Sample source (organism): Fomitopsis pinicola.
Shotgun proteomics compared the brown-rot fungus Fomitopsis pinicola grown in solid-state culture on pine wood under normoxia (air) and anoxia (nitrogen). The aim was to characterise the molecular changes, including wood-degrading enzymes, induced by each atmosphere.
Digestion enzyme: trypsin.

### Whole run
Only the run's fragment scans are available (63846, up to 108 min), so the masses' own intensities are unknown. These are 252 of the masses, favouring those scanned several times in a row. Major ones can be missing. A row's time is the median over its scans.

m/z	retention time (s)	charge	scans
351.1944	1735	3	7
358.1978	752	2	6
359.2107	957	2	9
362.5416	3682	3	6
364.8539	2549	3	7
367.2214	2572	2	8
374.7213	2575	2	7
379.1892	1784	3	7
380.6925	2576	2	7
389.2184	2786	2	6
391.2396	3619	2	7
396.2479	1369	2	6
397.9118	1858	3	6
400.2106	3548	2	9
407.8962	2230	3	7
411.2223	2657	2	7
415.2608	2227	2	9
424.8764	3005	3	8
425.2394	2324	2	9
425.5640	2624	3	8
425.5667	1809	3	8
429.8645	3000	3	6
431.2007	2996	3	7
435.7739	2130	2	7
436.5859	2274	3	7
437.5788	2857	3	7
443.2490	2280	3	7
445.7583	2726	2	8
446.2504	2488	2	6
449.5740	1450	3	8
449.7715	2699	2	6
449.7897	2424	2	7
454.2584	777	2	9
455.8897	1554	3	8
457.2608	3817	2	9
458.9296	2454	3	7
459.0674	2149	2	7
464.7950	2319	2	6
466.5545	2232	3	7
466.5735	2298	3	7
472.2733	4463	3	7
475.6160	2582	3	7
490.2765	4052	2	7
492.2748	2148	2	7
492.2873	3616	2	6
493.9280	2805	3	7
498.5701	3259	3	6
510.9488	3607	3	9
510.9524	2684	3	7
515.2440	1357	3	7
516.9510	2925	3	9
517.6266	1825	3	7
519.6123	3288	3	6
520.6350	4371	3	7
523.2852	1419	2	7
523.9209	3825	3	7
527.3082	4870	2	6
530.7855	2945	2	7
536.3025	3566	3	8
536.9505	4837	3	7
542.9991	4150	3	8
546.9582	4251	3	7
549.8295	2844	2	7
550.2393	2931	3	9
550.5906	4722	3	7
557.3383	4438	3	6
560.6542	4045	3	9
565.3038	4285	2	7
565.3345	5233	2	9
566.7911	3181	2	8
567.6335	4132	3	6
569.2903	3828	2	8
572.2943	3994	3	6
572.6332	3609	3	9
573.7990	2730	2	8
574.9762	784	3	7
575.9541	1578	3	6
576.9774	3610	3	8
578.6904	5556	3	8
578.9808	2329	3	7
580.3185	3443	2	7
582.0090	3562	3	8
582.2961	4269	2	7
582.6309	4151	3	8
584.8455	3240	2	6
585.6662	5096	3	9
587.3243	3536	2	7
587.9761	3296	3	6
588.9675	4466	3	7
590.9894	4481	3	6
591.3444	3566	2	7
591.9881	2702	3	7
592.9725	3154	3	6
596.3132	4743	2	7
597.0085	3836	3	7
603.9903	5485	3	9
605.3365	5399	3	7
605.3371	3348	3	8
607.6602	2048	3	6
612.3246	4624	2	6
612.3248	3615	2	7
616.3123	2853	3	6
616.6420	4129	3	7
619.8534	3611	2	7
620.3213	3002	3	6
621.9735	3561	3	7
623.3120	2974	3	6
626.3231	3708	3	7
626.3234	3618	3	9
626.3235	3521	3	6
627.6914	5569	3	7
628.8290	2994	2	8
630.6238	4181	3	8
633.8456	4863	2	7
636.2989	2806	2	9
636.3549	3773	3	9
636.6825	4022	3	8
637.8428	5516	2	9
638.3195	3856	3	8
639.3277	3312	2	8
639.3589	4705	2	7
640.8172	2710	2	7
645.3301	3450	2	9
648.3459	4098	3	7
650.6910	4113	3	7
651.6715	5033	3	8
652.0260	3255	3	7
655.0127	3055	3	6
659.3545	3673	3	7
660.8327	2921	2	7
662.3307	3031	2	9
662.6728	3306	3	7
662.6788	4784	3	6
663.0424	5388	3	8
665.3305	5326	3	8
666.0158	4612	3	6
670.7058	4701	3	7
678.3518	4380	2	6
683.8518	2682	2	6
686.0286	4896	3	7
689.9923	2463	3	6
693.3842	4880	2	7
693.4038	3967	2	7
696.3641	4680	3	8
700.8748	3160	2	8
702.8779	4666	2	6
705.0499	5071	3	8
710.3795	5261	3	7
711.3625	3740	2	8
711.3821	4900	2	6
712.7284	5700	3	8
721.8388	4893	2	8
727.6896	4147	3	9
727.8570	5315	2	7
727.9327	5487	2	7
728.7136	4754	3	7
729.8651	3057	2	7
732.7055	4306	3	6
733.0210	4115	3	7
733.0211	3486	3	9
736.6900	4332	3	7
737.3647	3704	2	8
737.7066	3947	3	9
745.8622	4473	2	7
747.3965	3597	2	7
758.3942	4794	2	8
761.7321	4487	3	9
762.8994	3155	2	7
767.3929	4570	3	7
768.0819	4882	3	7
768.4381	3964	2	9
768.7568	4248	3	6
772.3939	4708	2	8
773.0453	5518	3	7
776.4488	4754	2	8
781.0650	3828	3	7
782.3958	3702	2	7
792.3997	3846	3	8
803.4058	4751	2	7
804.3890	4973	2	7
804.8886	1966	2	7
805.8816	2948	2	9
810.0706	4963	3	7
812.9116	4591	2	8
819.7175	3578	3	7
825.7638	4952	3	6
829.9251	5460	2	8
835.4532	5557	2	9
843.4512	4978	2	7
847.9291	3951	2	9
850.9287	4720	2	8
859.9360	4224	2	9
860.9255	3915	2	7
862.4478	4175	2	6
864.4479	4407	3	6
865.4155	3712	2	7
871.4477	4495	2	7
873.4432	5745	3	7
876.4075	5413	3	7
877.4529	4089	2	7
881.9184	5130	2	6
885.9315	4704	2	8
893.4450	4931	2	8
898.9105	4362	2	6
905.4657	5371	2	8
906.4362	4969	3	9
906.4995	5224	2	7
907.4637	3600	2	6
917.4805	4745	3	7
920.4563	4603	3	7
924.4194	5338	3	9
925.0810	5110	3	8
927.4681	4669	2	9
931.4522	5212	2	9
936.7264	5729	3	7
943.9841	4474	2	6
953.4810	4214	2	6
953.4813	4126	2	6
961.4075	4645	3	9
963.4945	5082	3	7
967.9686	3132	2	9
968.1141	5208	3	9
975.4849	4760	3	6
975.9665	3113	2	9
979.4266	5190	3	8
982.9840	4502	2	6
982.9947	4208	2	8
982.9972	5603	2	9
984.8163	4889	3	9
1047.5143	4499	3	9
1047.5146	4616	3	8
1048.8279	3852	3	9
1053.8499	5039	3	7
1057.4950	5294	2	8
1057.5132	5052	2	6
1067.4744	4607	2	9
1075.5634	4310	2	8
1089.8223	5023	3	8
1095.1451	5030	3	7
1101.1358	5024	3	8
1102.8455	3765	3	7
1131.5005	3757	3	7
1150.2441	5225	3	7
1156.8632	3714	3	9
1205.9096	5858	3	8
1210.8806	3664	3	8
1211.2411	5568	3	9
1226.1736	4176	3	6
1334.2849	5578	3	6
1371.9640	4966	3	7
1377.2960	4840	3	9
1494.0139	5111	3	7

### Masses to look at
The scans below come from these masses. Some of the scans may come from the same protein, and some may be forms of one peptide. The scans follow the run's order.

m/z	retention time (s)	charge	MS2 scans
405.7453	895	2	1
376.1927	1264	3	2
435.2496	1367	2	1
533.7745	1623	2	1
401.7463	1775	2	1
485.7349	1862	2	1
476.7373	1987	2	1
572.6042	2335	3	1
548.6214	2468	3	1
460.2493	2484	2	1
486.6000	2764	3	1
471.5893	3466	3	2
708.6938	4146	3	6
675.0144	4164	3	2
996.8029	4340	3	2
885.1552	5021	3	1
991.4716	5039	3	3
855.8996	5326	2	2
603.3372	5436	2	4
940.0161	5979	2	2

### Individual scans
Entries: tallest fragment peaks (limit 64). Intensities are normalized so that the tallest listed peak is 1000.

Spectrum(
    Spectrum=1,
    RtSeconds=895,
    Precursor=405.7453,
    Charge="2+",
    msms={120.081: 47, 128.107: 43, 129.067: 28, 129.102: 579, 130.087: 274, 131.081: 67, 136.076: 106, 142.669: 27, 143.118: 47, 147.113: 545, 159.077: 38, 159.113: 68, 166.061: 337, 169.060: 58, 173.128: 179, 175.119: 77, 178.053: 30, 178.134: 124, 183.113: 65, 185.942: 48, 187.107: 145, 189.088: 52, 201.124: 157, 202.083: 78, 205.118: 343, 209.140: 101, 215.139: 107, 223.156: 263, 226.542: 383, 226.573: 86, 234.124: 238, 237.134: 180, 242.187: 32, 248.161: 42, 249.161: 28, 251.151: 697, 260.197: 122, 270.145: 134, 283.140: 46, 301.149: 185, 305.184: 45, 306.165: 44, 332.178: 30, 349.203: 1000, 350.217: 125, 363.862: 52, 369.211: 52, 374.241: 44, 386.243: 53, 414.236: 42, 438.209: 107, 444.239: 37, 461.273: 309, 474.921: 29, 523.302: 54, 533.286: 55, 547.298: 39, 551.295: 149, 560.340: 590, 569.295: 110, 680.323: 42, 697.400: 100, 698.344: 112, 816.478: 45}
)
Assignment: LHVSNLK
How sure: 99%
Also possible: none in contention
Protein: SGNH hydrolase-type esterase domain-containing protein (FOMPIDRAFT_1157607, S8EH10, Fomitopsis schrenkii)
Fragment annotation:
* 349.203 = y6++
* 251.151 = b2
* 560.340 = y5
* 129.102 = y1-H2O
* 147.113 = y1
* 461.273 = y4
* 130.087 = y1-NH3
* 223.156 = a2
* 301.149 = internal VSN
* 237.134 = internal HV
* 551.295 = b5
* 187.107 = internal VS
* 350.217 = b3
* 260.197 = y2
* 438.209 = internal HVSN
* 209.140 = internal HV-CO
* 697.400 = y6
* 202.083 = internal SN
* 159.113 = internal VS-CO
* 533.286 = b5-H2O
* 523.302 = a5
* 283.140 = internal VSN-H2O
* 374.241 = y3
* 414.236 = internal VSNL
* 242.187 = y2-H2O

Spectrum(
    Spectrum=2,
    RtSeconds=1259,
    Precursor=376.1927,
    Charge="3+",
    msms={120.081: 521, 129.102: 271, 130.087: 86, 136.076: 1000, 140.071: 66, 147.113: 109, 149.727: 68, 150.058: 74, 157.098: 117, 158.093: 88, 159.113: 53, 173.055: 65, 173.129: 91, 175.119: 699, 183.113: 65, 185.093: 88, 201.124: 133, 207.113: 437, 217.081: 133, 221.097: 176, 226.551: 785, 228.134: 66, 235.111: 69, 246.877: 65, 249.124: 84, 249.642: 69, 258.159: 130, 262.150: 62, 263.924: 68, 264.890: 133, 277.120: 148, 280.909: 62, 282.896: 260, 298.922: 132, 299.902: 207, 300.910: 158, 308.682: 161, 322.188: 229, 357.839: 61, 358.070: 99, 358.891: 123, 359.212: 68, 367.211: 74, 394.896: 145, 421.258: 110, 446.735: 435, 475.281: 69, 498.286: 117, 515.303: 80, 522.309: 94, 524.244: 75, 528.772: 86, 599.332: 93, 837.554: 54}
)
Assignment: AYFETPSRR
How sure: 90%
Also possible: none in contention
Protein: Eukaryotic peptide chain release factor GTP-binding subunit (FOMPIDRAFT_1035273, S8EHD3, Fomitopsis schrenkii)
Fragment annotation:
* 136.076 = immonium Y
* 175.119 = y1
* 120.081 = immonium F
* 207.113 = a2
* 446.735 = y7++
* 308.682 = y5++
* 277.120 = internal FE
* 258.159 = y4++
* 157.098 = internal PS-CO
* 498.286 = y4-NH3
* 599.332 = y5-NH3
* 185.093 = internal PS
* 158.093 = y1-NH3
* 249.124 = internal FE-CO
* 515.303 = y4
* 235.111 = b2
* 249.642 = y4-NH3++

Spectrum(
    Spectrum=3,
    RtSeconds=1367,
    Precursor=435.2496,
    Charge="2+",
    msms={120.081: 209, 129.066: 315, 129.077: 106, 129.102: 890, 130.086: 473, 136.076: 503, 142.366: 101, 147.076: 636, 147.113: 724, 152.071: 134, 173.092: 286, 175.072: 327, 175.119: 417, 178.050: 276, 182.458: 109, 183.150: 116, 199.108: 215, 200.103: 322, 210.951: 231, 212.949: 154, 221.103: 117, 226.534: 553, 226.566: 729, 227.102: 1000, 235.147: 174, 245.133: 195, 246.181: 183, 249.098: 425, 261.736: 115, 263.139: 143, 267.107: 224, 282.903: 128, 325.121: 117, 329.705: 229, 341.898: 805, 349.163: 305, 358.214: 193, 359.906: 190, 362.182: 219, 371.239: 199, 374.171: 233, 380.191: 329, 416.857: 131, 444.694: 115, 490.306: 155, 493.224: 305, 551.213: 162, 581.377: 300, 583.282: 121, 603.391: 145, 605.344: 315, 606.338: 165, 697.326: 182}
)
Assignment: EHIMLVK
How sure: 90%
Also possible: none in contention
Protein: Eukaryotic peptide chain release factor GTP-binding subunit (FOMPIDRAFT_1035273, S8EHD3, Fomitopsis schrenkii)
Fragment annotation:
* 129.102 = y1-H2O
* 147.113 = y1
* 130.086 = y1-NH3
* 249.098 = b2-H2O
* 380.191 = b3
* 493.224 = b4-H2O
* 267.107 = b2
* 362.182 = b3-H2O
* 358.214 = internal IML
* 246.181 = y2
* 490.306 = y4
* 603.391 = y5

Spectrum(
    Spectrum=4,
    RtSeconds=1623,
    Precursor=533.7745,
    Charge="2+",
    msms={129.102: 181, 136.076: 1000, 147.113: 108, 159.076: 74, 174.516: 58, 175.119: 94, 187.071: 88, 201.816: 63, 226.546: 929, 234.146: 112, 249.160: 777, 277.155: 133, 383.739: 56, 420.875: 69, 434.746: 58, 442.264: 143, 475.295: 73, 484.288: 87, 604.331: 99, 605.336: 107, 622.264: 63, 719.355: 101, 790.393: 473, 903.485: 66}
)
Assignment: YIADETNLK
How sure: 99%
Also possible: none in contention
Protein: Mo25 protein (FOMPIDRAFT_1025982, S8EZG6, Fomitopsis schrenkii)
Fragment annotation:
* 136.076 = immonium Y
* 249.160 = a2
* 790.393 = y7
* 129.102 = y1-H2O
* 277.155 = b2
* 147.113 = y1
* 719.355 = y6
* 604.331 = y5
* 187.071 = internal AD
* 159.076 = internal AD-CO
* 475.295 = y4
* 903.485 = y8

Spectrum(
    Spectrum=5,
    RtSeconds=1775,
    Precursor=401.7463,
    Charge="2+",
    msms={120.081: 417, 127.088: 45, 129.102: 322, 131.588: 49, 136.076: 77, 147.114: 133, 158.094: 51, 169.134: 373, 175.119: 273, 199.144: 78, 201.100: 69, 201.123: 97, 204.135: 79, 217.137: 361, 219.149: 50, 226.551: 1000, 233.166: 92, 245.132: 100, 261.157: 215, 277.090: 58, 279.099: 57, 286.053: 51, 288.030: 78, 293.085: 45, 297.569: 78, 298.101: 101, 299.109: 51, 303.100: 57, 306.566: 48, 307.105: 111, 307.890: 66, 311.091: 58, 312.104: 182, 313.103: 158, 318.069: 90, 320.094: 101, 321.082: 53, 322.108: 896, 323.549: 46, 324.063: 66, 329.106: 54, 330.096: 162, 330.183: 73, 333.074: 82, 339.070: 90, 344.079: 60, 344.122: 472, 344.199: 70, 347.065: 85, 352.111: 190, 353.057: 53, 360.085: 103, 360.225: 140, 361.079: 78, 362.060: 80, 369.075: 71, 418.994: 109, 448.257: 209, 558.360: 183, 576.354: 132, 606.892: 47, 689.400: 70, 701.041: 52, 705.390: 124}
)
Assignment: LMVVVNK
How sure: 90%
Also possible: none in contention
Protein: Eukaryotic peptide chain release factor GTP-binding subunit (FOMPIDRAFT_1035273, S8EHD3, Fomitopsis schrenkii)
Fragment annotation:
* 217.137 = a2
* 129.102 = y1-H2O
* 261.157 = y2
* 558.360 = y5
* 360.225 = y3
* 147.114 = y1
* 245.132 = b2
* 344.199 = b3
* 689.400 = y6

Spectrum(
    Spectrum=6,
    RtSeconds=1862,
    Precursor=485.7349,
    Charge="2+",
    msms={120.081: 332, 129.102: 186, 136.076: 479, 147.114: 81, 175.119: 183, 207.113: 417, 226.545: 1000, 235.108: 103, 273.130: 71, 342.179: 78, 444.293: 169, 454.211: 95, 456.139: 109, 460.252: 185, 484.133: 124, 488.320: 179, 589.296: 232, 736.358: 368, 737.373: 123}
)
Assignment: AYFETPSR
How sure: 99%
Also possible: none in contention
Protein: Eukaryotic peptide chain release factor GTP-binding subunit (FOMPIDRAFT_1035273, S8EHD3, Fomitopsis schrenkii)
Fragment annotation:
* 136.076 = immonium Y
* 207.113 = a2
* 736.358 = y6
* 120.081 = immonium F
* 589.296 = y5
* 460.252 = y4
* 175.119 = y1
* 235.108 = b2
* 342.179 = y3-NH3

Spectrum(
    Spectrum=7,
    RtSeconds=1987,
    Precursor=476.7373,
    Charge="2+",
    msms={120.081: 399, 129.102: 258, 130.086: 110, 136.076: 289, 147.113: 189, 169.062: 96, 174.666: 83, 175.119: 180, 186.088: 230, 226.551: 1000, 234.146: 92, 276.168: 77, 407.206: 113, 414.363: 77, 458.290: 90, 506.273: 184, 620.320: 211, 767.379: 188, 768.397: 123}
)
Assignment: ANFNVMTR
How sure: 99%
Also possible: none in contention
Protein: Mo25 protein (FOMPIDRAFT_1025982, S8EZG6, Fomitopsis schrenkii)
Fragment annotation:
* 120.081 = immonium F
* 186.088 = b2
* 620.320 = y5
* 767.379 = y6
* 506.273 = y4
* 175.119 = y1
* 407.206 = y3
* 169.062 = b2-NH3
* 276.168 = y2

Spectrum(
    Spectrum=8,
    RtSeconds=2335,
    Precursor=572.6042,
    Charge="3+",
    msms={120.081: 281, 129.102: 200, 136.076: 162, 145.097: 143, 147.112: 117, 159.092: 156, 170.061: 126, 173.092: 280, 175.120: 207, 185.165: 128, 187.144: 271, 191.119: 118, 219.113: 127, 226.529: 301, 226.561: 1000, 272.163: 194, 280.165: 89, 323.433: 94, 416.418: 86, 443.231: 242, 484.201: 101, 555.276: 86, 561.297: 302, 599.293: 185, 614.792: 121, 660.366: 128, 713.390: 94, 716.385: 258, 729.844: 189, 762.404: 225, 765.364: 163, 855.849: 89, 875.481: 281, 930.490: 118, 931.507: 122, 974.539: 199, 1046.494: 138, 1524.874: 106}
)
Assignment: WATEEVDNPDLRDR
How sure: 90%
Also possible: none in contention
Protein: AP complex subunit beta (FOMPIDRAFT_1034013, S8EPG5, Fomitopsis schrenkii)
Fragment annotation:
* 443.231 = y7++
* 175.120 = y1
* 729.844 = y12++
* 765.364 = y13++
* 159.092 = immonium W
* 614.792 = y10++
* 280.165 = y4++

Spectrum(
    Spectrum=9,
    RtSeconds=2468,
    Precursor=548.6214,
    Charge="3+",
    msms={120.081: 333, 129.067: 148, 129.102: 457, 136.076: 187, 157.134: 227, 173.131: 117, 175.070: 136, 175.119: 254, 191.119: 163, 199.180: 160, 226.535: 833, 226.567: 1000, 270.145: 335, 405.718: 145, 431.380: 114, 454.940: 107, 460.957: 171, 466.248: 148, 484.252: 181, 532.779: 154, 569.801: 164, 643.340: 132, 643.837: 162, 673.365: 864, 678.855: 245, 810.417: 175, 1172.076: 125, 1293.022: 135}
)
Assignment: SSLAFLNTHPATTQR
How sure: 99%
Also possible: none in contention
Protein: Peptidase M48 domain-containing protein (FOMPIDRAFT_1025277, S8DUE6, Fomitopsis schrenkii)
Fragment annotation:
* 673.365 = y6
* 270.145 = b3-H2O
* 120.081 = immonium F
* 175.119 = y1
* 678.855 = y12++
* 810.417 = y7
* 569.801 = y10++
* 643.837 = y11++ iso1
* 405.718 = y7++
* 175.070 = b2
* 643.340 = y11++

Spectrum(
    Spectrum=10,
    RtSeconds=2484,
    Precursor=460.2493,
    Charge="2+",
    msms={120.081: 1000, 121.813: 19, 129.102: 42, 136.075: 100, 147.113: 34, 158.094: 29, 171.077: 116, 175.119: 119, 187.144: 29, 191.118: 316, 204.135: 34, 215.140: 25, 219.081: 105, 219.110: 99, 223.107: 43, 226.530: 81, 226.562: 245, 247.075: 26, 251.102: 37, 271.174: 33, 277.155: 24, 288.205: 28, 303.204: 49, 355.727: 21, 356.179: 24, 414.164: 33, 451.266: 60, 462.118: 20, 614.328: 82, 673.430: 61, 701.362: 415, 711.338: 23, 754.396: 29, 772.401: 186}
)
Assignment: DMGTIVVGK
How sure: 90%
Also possible: none in contention
Protein: Eukaryotic peptide chain release factor GTP-binding subunit (FOMPIDRAFT_1035273, S8EHD3, Fomitopsis schrenkii)
Fragment annotation:
* 219.081 = a2
* 673.430 = y7
* 303.204 = y3
* 129.102 = y1-H2O
* 204.135 = y2
* 147.113 = y1
* 247.075 = b2
Probably co-isolated: FASYYIR [z=2] - y1 175.119, y2 288.205, y3 451.266, y4 614.328, y5 701.362, y6 772.401

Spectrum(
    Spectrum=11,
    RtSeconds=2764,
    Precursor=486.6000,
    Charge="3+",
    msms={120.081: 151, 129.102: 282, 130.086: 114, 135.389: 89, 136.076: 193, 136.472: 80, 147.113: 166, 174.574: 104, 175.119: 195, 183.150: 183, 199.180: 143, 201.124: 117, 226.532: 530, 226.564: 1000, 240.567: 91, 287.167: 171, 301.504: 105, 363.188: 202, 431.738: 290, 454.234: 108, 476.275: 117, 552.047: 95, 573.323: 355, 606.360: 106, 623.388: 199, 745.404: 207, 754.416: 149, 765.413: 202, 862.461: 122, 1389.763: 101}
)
Assignment: KVNAPLMMPISEK
How sure: 99%
Also possible: none in contention
Protein: Eukaryotic peptide chain release factor GTP-binding subunit (FOMPIDRAFT_1035273, S8EHD3, Fomitopsis schrenkii)
Fragment annotation:
* 573.323 = y5
* 129.102 = y1-H2O
* 363.188 = y3
* 623.388 = b6
* 287.167 = y5++
* 147.113 = y1
* 476.275 = y4
* 130.086 = y1-NH3
* 606.360 = b6-NH3

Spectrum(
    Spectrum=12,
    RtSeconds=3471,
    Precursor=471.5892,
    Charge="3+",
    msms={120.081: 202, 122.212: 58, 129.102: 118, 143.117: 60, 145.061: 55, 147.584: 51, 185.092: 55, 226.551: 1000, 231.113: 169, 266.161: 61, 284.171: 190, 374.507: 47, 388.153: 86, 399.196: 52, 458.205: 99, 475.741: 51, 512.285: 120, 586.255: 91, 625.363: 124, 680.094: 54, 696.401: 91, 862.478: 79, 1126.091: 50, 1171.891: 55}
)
Assignment: QFEAQLAILDHK
How sure: 90%
Also possible: none in contention
Protein: Eukaryotic peptide chain release factor GTP-binding subunit (FOMPIDRAFT_1035273, S8EHD3, Fomitopsis schrenkii)
Fragment annotation:
* 120.081 = immonium F
* 284.171 = y2
* 625.363 = y5
* 512.285 = y4
* 129.102 = y1-H2O
* 458.205 = b4-H2O
* 696.401 = y6
* 586.255 = b5-H2O
* 388.153 = b3-NH3
* 266.161 = y2-H2O
* 399.196 = y3

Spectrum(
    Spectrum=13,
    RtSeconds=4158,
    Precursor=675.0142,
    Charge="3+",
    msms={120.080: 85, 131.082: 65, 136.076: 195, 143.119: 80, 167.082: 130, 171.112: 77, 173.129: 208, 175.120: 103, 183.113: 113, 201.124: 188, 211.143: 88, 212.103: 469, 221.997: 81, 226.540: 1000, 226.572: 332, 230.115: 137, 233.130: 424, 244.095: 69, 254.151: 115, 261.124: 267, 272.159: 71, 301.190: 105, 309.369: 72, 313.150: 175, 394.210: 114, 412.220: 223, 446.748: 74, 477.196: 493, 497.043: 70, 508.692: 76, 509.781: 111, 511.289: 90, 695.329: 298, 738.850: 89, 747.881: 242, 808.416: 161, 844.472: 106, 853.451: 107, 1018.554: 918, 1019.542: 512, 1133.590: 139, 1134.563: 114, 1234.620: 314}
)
Assignment: ASAVTVPYTDPLIYYHGR
How sure: 90%
Also possible: none in contention
Protein: SGNH hydrolase-type esterase domain-containing protein (FOMPIDRAFT_1157607, S8EH10, Fomitopsis schrenkii)
Fragment annotation:
* 1018.554 = y8
* 212.103 = b3-H2O
* 1234.620 = y10
* 695.329 = y5
* 747.881 = y12++
* 412.220 = b5-H2O
* 136.076 = immonium Y
* 808.416 = y6
* 1133.590 = y9
* 230.115 = b3
* 509.781 = y8++
* 175.120 = y1
* 511.289 = b6-H2O
* 131.082 = a2

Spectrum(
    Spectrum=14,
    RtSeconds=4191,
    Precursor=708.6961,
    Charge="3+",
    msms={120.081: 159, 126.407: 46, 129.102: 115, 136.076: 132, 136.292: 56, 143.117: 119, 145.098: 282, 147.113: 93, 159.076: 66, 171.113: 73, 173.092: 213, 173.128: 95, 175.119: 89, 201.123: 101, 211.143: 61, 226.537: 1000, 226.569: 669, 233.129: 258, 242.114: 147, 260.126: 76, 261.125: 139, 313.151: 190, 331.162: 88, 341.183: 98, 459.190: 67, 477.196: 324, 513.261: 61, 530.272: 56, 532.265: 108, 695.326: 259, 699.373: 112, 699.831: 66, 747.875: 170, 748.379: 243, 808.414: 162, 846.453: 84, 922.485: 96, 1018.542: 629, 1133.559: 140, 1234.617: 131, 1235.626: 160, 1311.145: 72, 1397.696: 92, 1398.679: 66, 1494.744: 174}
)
Compared with scan 13, this peptide measures about 101.05 Da heavier. The peaks in common include scan 13's y1, y5, y6, y8, y10 and y12++. Shifted by that mass: scan 13's b3 to 331.162 (b4 here).
Assignment: TASAVTVPYTDPLIYYHGR
How sure: 99%
Also possible: none in contention
Protein: SGNH hydrolase-type esterase domain-containing protein (FOMPIDRAFT_1157607, S8EH10, Fomitopsis schrenkii)
Fragment annotation:
* 1018.542 = y8
* 477.196 = internal PYTD
* 145.098 = a2
* 695.326 = y5
* 233.129 = internal PY-CO
* 748.379 = y12++ iso1
* 173.092 = b2
* 313.151 = b4-H2O
* 1494.744 = y12
* 747.875 = y12++
* 808.414 = y6
* 1235.626 = y10 iso1
* 242.114 = b3-H2O
* 1133.559 = y9
* 261.125 = internal PY
* 136.076 = immonium Y
* 1234.617 = y10
* 143.117 = internal AV-CO
* 532.265 = y4
* 201.123 = internal VT
* 173.128 = internal VT-CO
* 1397.696 = y11
* 175.119 = y1
* 331.162 = b4
* 260.126 = b3
* 171.113 = internal AV
* 159.076 = internal AS
* 513.261 = b6-H2O
* 211.143 = internal PL

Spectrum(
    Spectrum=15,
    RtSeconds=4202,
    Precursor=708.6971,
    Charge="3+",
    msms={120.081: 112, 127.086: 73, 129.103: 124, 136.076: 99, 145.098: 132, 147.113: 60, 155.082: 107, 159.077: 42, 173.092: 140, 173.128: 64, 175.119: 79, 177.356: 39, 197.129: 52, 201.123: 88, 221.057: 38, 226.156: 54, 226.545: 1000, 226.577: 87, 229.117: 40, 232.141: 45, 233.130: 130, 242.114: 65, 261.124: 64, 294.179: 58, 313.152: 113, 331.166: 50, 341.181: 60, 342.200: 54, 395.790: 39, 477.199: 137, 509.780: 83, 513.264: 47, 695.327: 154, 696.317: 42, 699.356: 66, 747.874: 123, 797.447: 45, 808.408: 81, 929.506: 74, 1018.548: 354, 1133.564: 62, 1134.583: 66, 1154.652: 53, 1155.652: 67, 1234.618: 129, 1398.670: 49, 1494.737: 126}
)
The same precursor as scan 14 and at about the same time. Recurring here: that scan's y1, y5, y6, y8, y9, y10, y12 and y12++.
Assignment: TASAVTVPYTDPLIYYHGR
How sure: 99%
Also possible: none in contention
Protein: SGNH hydrolase-type esterase domain-containing protein (FOMPIDRAFT_1157607, S8EH10, Fomitopsis schrenkii)
Fragment annotation:
* 1018.548 = y8
* 695.327 = y5
* 173.092 = b2
* 477.199 = internal PYTD
* 145.098 = a2
* 233.130 = internal PY-CO
* 1234.618 = y10
* 1494.737 = y12
* 747.874 = y12++
* 313.152 = b4-H2O
* 155.082 = b2-H2O
* 136.076 = immonium Y
* 201.123 = internal VT
* 509.780 = y8++
* 808.408 = y6
* 175.119 = y1
* 242.114 = b3-H2O
* 173.128 = internal VT-CO
* 261.124 = internal PY
* 1133.564 = y9
* 197.129 = internal VP
* 331.166 = b4
* 513.264 = b6-H2O
* 232.141 = y2
* 159.077 = internal AS

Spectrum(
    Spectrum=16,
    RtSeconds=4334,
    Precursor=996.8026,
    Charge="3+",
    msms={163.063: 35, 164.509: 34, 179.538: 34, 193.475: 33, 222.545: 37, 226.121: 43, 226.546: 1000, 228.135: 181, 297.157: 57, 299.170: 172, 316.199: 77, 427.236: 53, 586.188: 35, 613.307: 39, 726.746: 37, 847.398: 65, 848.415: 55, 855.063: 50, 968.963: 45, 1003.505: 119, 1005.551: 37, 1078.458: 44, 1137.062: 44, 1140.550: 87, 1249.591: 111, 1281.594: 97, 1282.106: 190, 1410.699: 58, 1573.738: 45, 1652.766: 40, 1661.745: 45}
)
Assignment: INAQPGAALTDM[Oxidation]ESYGNVHGVSFQYFR
How sure: 90%
Also possible: none in contention
Protein: SGNH hydrolase-type esterase domain-containing protein (FOMPIDRAFT_1157607, S8EH10, Fomitopsis schrenkii)
Fragment annotation:
* 1282.106 = y23++ iso1
* 228.135 = b2
* 299.170 = b3
* 1003.505 = y8
* 1249.591 = y23-CH4SO++
* 1281.594 = y23++
* 1140.550 = y9
* 847.398 = y6
* 1410.699 = y12
* 297.157 = internal AQP
* 427.236 = b4
* 1573.738 = y13
* 613.307 = y4

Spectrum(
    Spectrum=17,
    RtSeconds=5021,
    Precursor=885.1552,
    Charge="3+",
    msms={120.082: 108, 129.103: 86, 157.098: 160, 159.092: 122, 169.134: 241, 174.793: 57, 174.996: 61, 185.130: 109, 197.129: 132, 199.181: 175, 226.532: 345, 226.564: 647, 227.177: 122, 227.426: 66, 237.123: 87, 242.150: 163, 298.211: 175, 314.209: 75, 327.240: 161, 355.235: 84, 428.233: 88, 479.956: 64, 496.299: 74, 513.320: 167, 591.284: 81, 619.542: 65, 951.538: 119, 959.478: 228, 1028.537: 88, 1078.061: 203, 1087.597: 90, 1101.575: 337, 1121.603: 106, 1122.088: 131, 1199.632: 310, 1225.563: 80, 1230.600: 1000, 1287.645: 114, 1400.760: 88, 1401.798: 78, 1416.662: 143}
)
Assignment: LLALSPSAASEIVLAEKPAITTDADR isolated at M+1
How sure: 90%
Also possible: none in contention
Protein: AP complex subunit beta (FOMPIDRAFT_1034013, S8EPG5, Fomitopsis schrenkii)
Fragment annotation:
* 959.478 = y9
* 1078.061 = y21++
* 199.181 = a2
* 298.211 = b3
* 227.177 = b2
* 1287.645 = y12
* 1121.603 = y22++
* 1400.760 = y13

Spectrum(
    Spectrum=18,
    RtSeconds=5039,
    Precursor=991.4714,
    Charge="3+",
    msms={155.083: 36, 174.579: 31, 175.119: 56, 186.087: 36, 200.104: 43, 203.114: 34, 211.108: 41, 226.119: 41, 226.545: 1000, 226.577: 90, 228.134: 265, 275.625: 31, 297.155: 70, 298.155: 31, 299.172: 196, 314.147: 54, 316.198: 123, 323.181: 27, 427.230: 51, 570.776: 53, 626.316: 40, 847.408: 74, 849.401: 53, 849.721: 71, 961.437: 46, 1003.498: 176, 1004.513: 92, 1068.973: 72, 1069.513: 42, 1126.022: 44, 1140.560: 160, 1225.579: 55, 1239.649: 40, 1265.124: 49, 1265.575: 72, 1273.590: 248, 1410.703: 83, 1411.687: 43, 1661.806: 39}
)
Compared with scan 16, this peptide measures about 15.99 Da lighter. The peaks in common include that scan's b2, b3, b4, y6, y8, y9 and y12. Shifted by that mass, divided by the ion's charge: that scan's y23++ to 1273.590.
Assignment: INAQPGAALTDMESYGNVHGVSFQYFR
How sure: 90%
Also possible: none in contention
Protein: SGNH hydrolase-type esterase domain-containing protein (FOMPIDRAFT_1157607, S8EH10, Fomitopsis schrenkii)
Fragment annotation:
* 228.134 = b2
* 1273.590 = y23++
* 299.172 = b3
* 1003.498 = y8
* 1140.560 = y9
* 1410.703 = y12
* 847.408 = y6
* 1068.973 = y18++
* 297.155 = internal AQP
* 175.119 = y1
* 314.147 = internal NAQ
* 570.776 = y9++
* 427.230 = b4
* 200.104 = internal GAA
* 226.119 = internal PGA
* 211.108 = b2-NH3

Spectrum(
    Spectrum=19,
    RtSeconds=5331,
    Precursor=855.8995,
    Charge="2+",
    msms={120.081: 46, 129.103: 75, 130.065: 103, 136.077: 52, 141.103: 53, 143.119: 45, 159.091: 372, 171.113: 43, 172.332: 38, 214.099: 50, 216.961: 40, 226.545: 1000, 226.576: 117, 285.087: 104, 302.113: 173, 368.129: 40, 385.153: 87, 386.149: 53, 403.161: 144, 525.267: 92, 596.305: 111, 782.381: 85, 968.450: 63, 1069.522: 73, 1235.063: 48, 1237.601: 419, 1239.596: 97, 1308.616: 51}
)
Assignment: WDTAPATWWASSGFK
How sure: 99%
Also possible: none in contention
Protein: SGNH hydrolase-type esterase domain-containing protein (FOMPIDRAFT_1157607, S8EH10, Fomitopsis schrenkii)
Fragment annotation:
* 1237.601 = y11
* 159.091 = immonium W
* 302.113 = b2
* 403.161 = b3
* 596.305 = y6
* 525.267 = y5
* 385.153 = b3-H2O
* 782.381 = y7
* 129.103 = y1-H2O
* 1069.522 = y9
* 968.450 = y8
* 1308.616 = y12
* 120.081 = immonium F

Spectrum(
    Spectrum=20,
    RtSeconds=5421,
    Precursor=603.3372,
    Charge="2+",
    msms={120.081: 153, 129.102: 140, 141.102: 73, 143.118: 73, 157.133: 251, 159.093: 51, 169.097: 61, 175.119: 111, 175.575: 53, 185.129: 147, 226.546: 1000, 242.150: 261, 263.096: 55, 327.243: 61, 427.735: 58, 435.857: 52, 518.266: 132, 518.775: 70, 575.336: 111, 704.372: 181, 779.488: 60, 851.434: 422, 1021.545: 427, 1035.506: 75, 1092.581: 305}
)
Assignment: IAGLFETWLR
How sure: 99%
Also possible: none in contention
Protein: SGNH hydrolase-type esterase domain-containing protein (FOMPIDRAFT_1157607, S8EH10, Fomitopsis schrenkii)
Fragment annotation:
* 1021.545 = y8
* 851.434 = y6
* 1092.581 = y9
* 242.150 = b3
* 157.133 = a2
* 704.372 = y5
* 120.081 = immonium F
* 185.129 = b2
* 575.336 = y4
* 175.119 = y1
* 159.093 = immonium W

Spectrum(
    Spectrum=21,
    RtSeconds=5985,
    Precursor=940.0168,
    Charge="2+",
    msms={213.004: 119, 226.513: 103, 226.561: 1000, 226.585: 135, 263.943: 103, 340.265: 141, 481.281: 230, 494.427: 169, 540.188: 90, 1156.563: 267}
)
Assignment: RPQVLKN[Deamidated]DVKVFFC[Carbamidomethyl]K
How sure: 45%
Also possible: anything else (confidence 55%)
Protein: AP complex subunit beta (FOMPIDRAFT_1034013, S8EPG5, Fomitopsis schrenkii), if the peptide is right
Fragment annotation:
* 481.281 = b4

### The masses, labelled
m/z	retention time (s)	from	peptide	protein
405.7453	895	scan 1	LHVSNLK	SGNH hydrolase-type esterase domain-containing protein (S8EH10)
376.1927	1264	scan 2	AYFETPSRR	Eukaryotic peptide chain release factor GTP-binding subunit (S8EHD3)
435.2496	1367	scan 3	EHIMLVK	Eukaryotic peptide chain release factor GTP-binding subunit (S8EHD3)
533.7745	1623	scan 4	YIADETNLK	Mo25 protein (S8EZG6)
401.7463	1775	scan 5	LMVVVNK	Eukaryotic peptide chain release factor GTP-binding subunit (S8EHD3)
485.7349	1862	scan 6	AYFETPSR	Eukaryotic peptide chain release factor GTP-binding subunit (S8EHD3)
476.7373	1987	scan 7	ANFNVMTR	Mo25 protein (S8EZG6)
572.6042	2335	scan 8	WATEEVDNPDLRDR	AP complex subunit beta (S8EPG5)
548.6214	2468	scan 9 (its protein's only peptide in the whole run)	SSLAFLNTHPATTQR	Peptidase M48 domain-containing protein (S8DUE6) (rests on one peptide)
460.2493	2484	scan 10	DMGTIVVGK	Eukaryotic peptide chain release factor GTP-binding subunit (S8EHD3)
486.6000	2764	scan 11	KVNAPLMMPISEK	Eukaryotic peptide chain release factor GTP-binding subunit (S8EHD3)
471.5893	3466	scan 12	QFEAQLAILDHK	Eukaryotic peptide chain release factor GTP-binding subunit (S8EHD3)
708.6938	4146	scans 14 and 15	TASAVTVPYTDPLIYYHGR	SGNH hydrolase-type esterase domain-containing protein (S8EH10)
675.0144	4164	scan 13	ASAVTVPYTDPLIYYHGR	SGNH hydrolase-type esterase domain-containing protein (S8EH10)
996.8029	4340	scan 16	INAQPGAALTDM[Oxidation]ESYGNVHGVSFQYFR	SGNH hydrolase-type esterase domain-containing protein (S8EH10)
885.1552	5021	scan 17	LLALSPSAASEIVLAEKPAITTDADR isolated at M+1	AP complex subunit beta (S8EPG5)
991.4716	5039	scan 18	INAQPGAALTDMESYGNVHGVSFQYFR	SGNH hydrolase-type esterase domain-containing protein (S8EH10)
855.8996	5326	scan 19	WDTAPATWWASSGFK	SGNH hydrolase-type esterase domain-containing protein (S8EH10)
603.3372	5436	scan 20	IAGLFETWLR	SGNH hydrolase-type esterase domain-containing protein (S8EH10)
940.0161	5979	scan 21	RPQVLKN[Deamidated]DVKVFFC[Carbamidomethyl]K (only a guess)	AP complex subunit beta (S8EPG5), if the peptide is right

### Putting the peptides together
- Scans 1, 13, 14, 15, 16, 18, 19 and 20: 6 peptides of SGNH hydrolase-type esterase domain-containing protein (FOMPIDRAFT_1157607, S8EH10, Fomitopsis schrenkii). These scans cover residues 29-69, 189-215 and 350-359 of its 373 residues.
- Scans 2, 3, 5, 6, 10, 11 and 12: 7 peptides of Eukaryotic peptide chain release factor GTP-binding subunit (FOMPIDRAFT_1035273, S8EHD3, Fomitopsis schrenkii). These scans cover residues 222-230, 279-285, 292-298, 376-388, 391-399 and 472-483 of its 593 residues.
- Scans 4 and 7: 2 peptides of Mo25 protein (FOMPIDRAFT_1025982, S8EZG6, Fomitopsis schrenkii). These scans cover residues 238-254 of its 329 residues.
- Scans 8 and 17: 2 peptides of AP complex subunit beta (FOMPIDRAFT_1034013, S8EPG5, Fomitopsis schrenkii). These scans cover residues 516-529 and 536-561 of its 730 residues. Scan 21 may belong here too.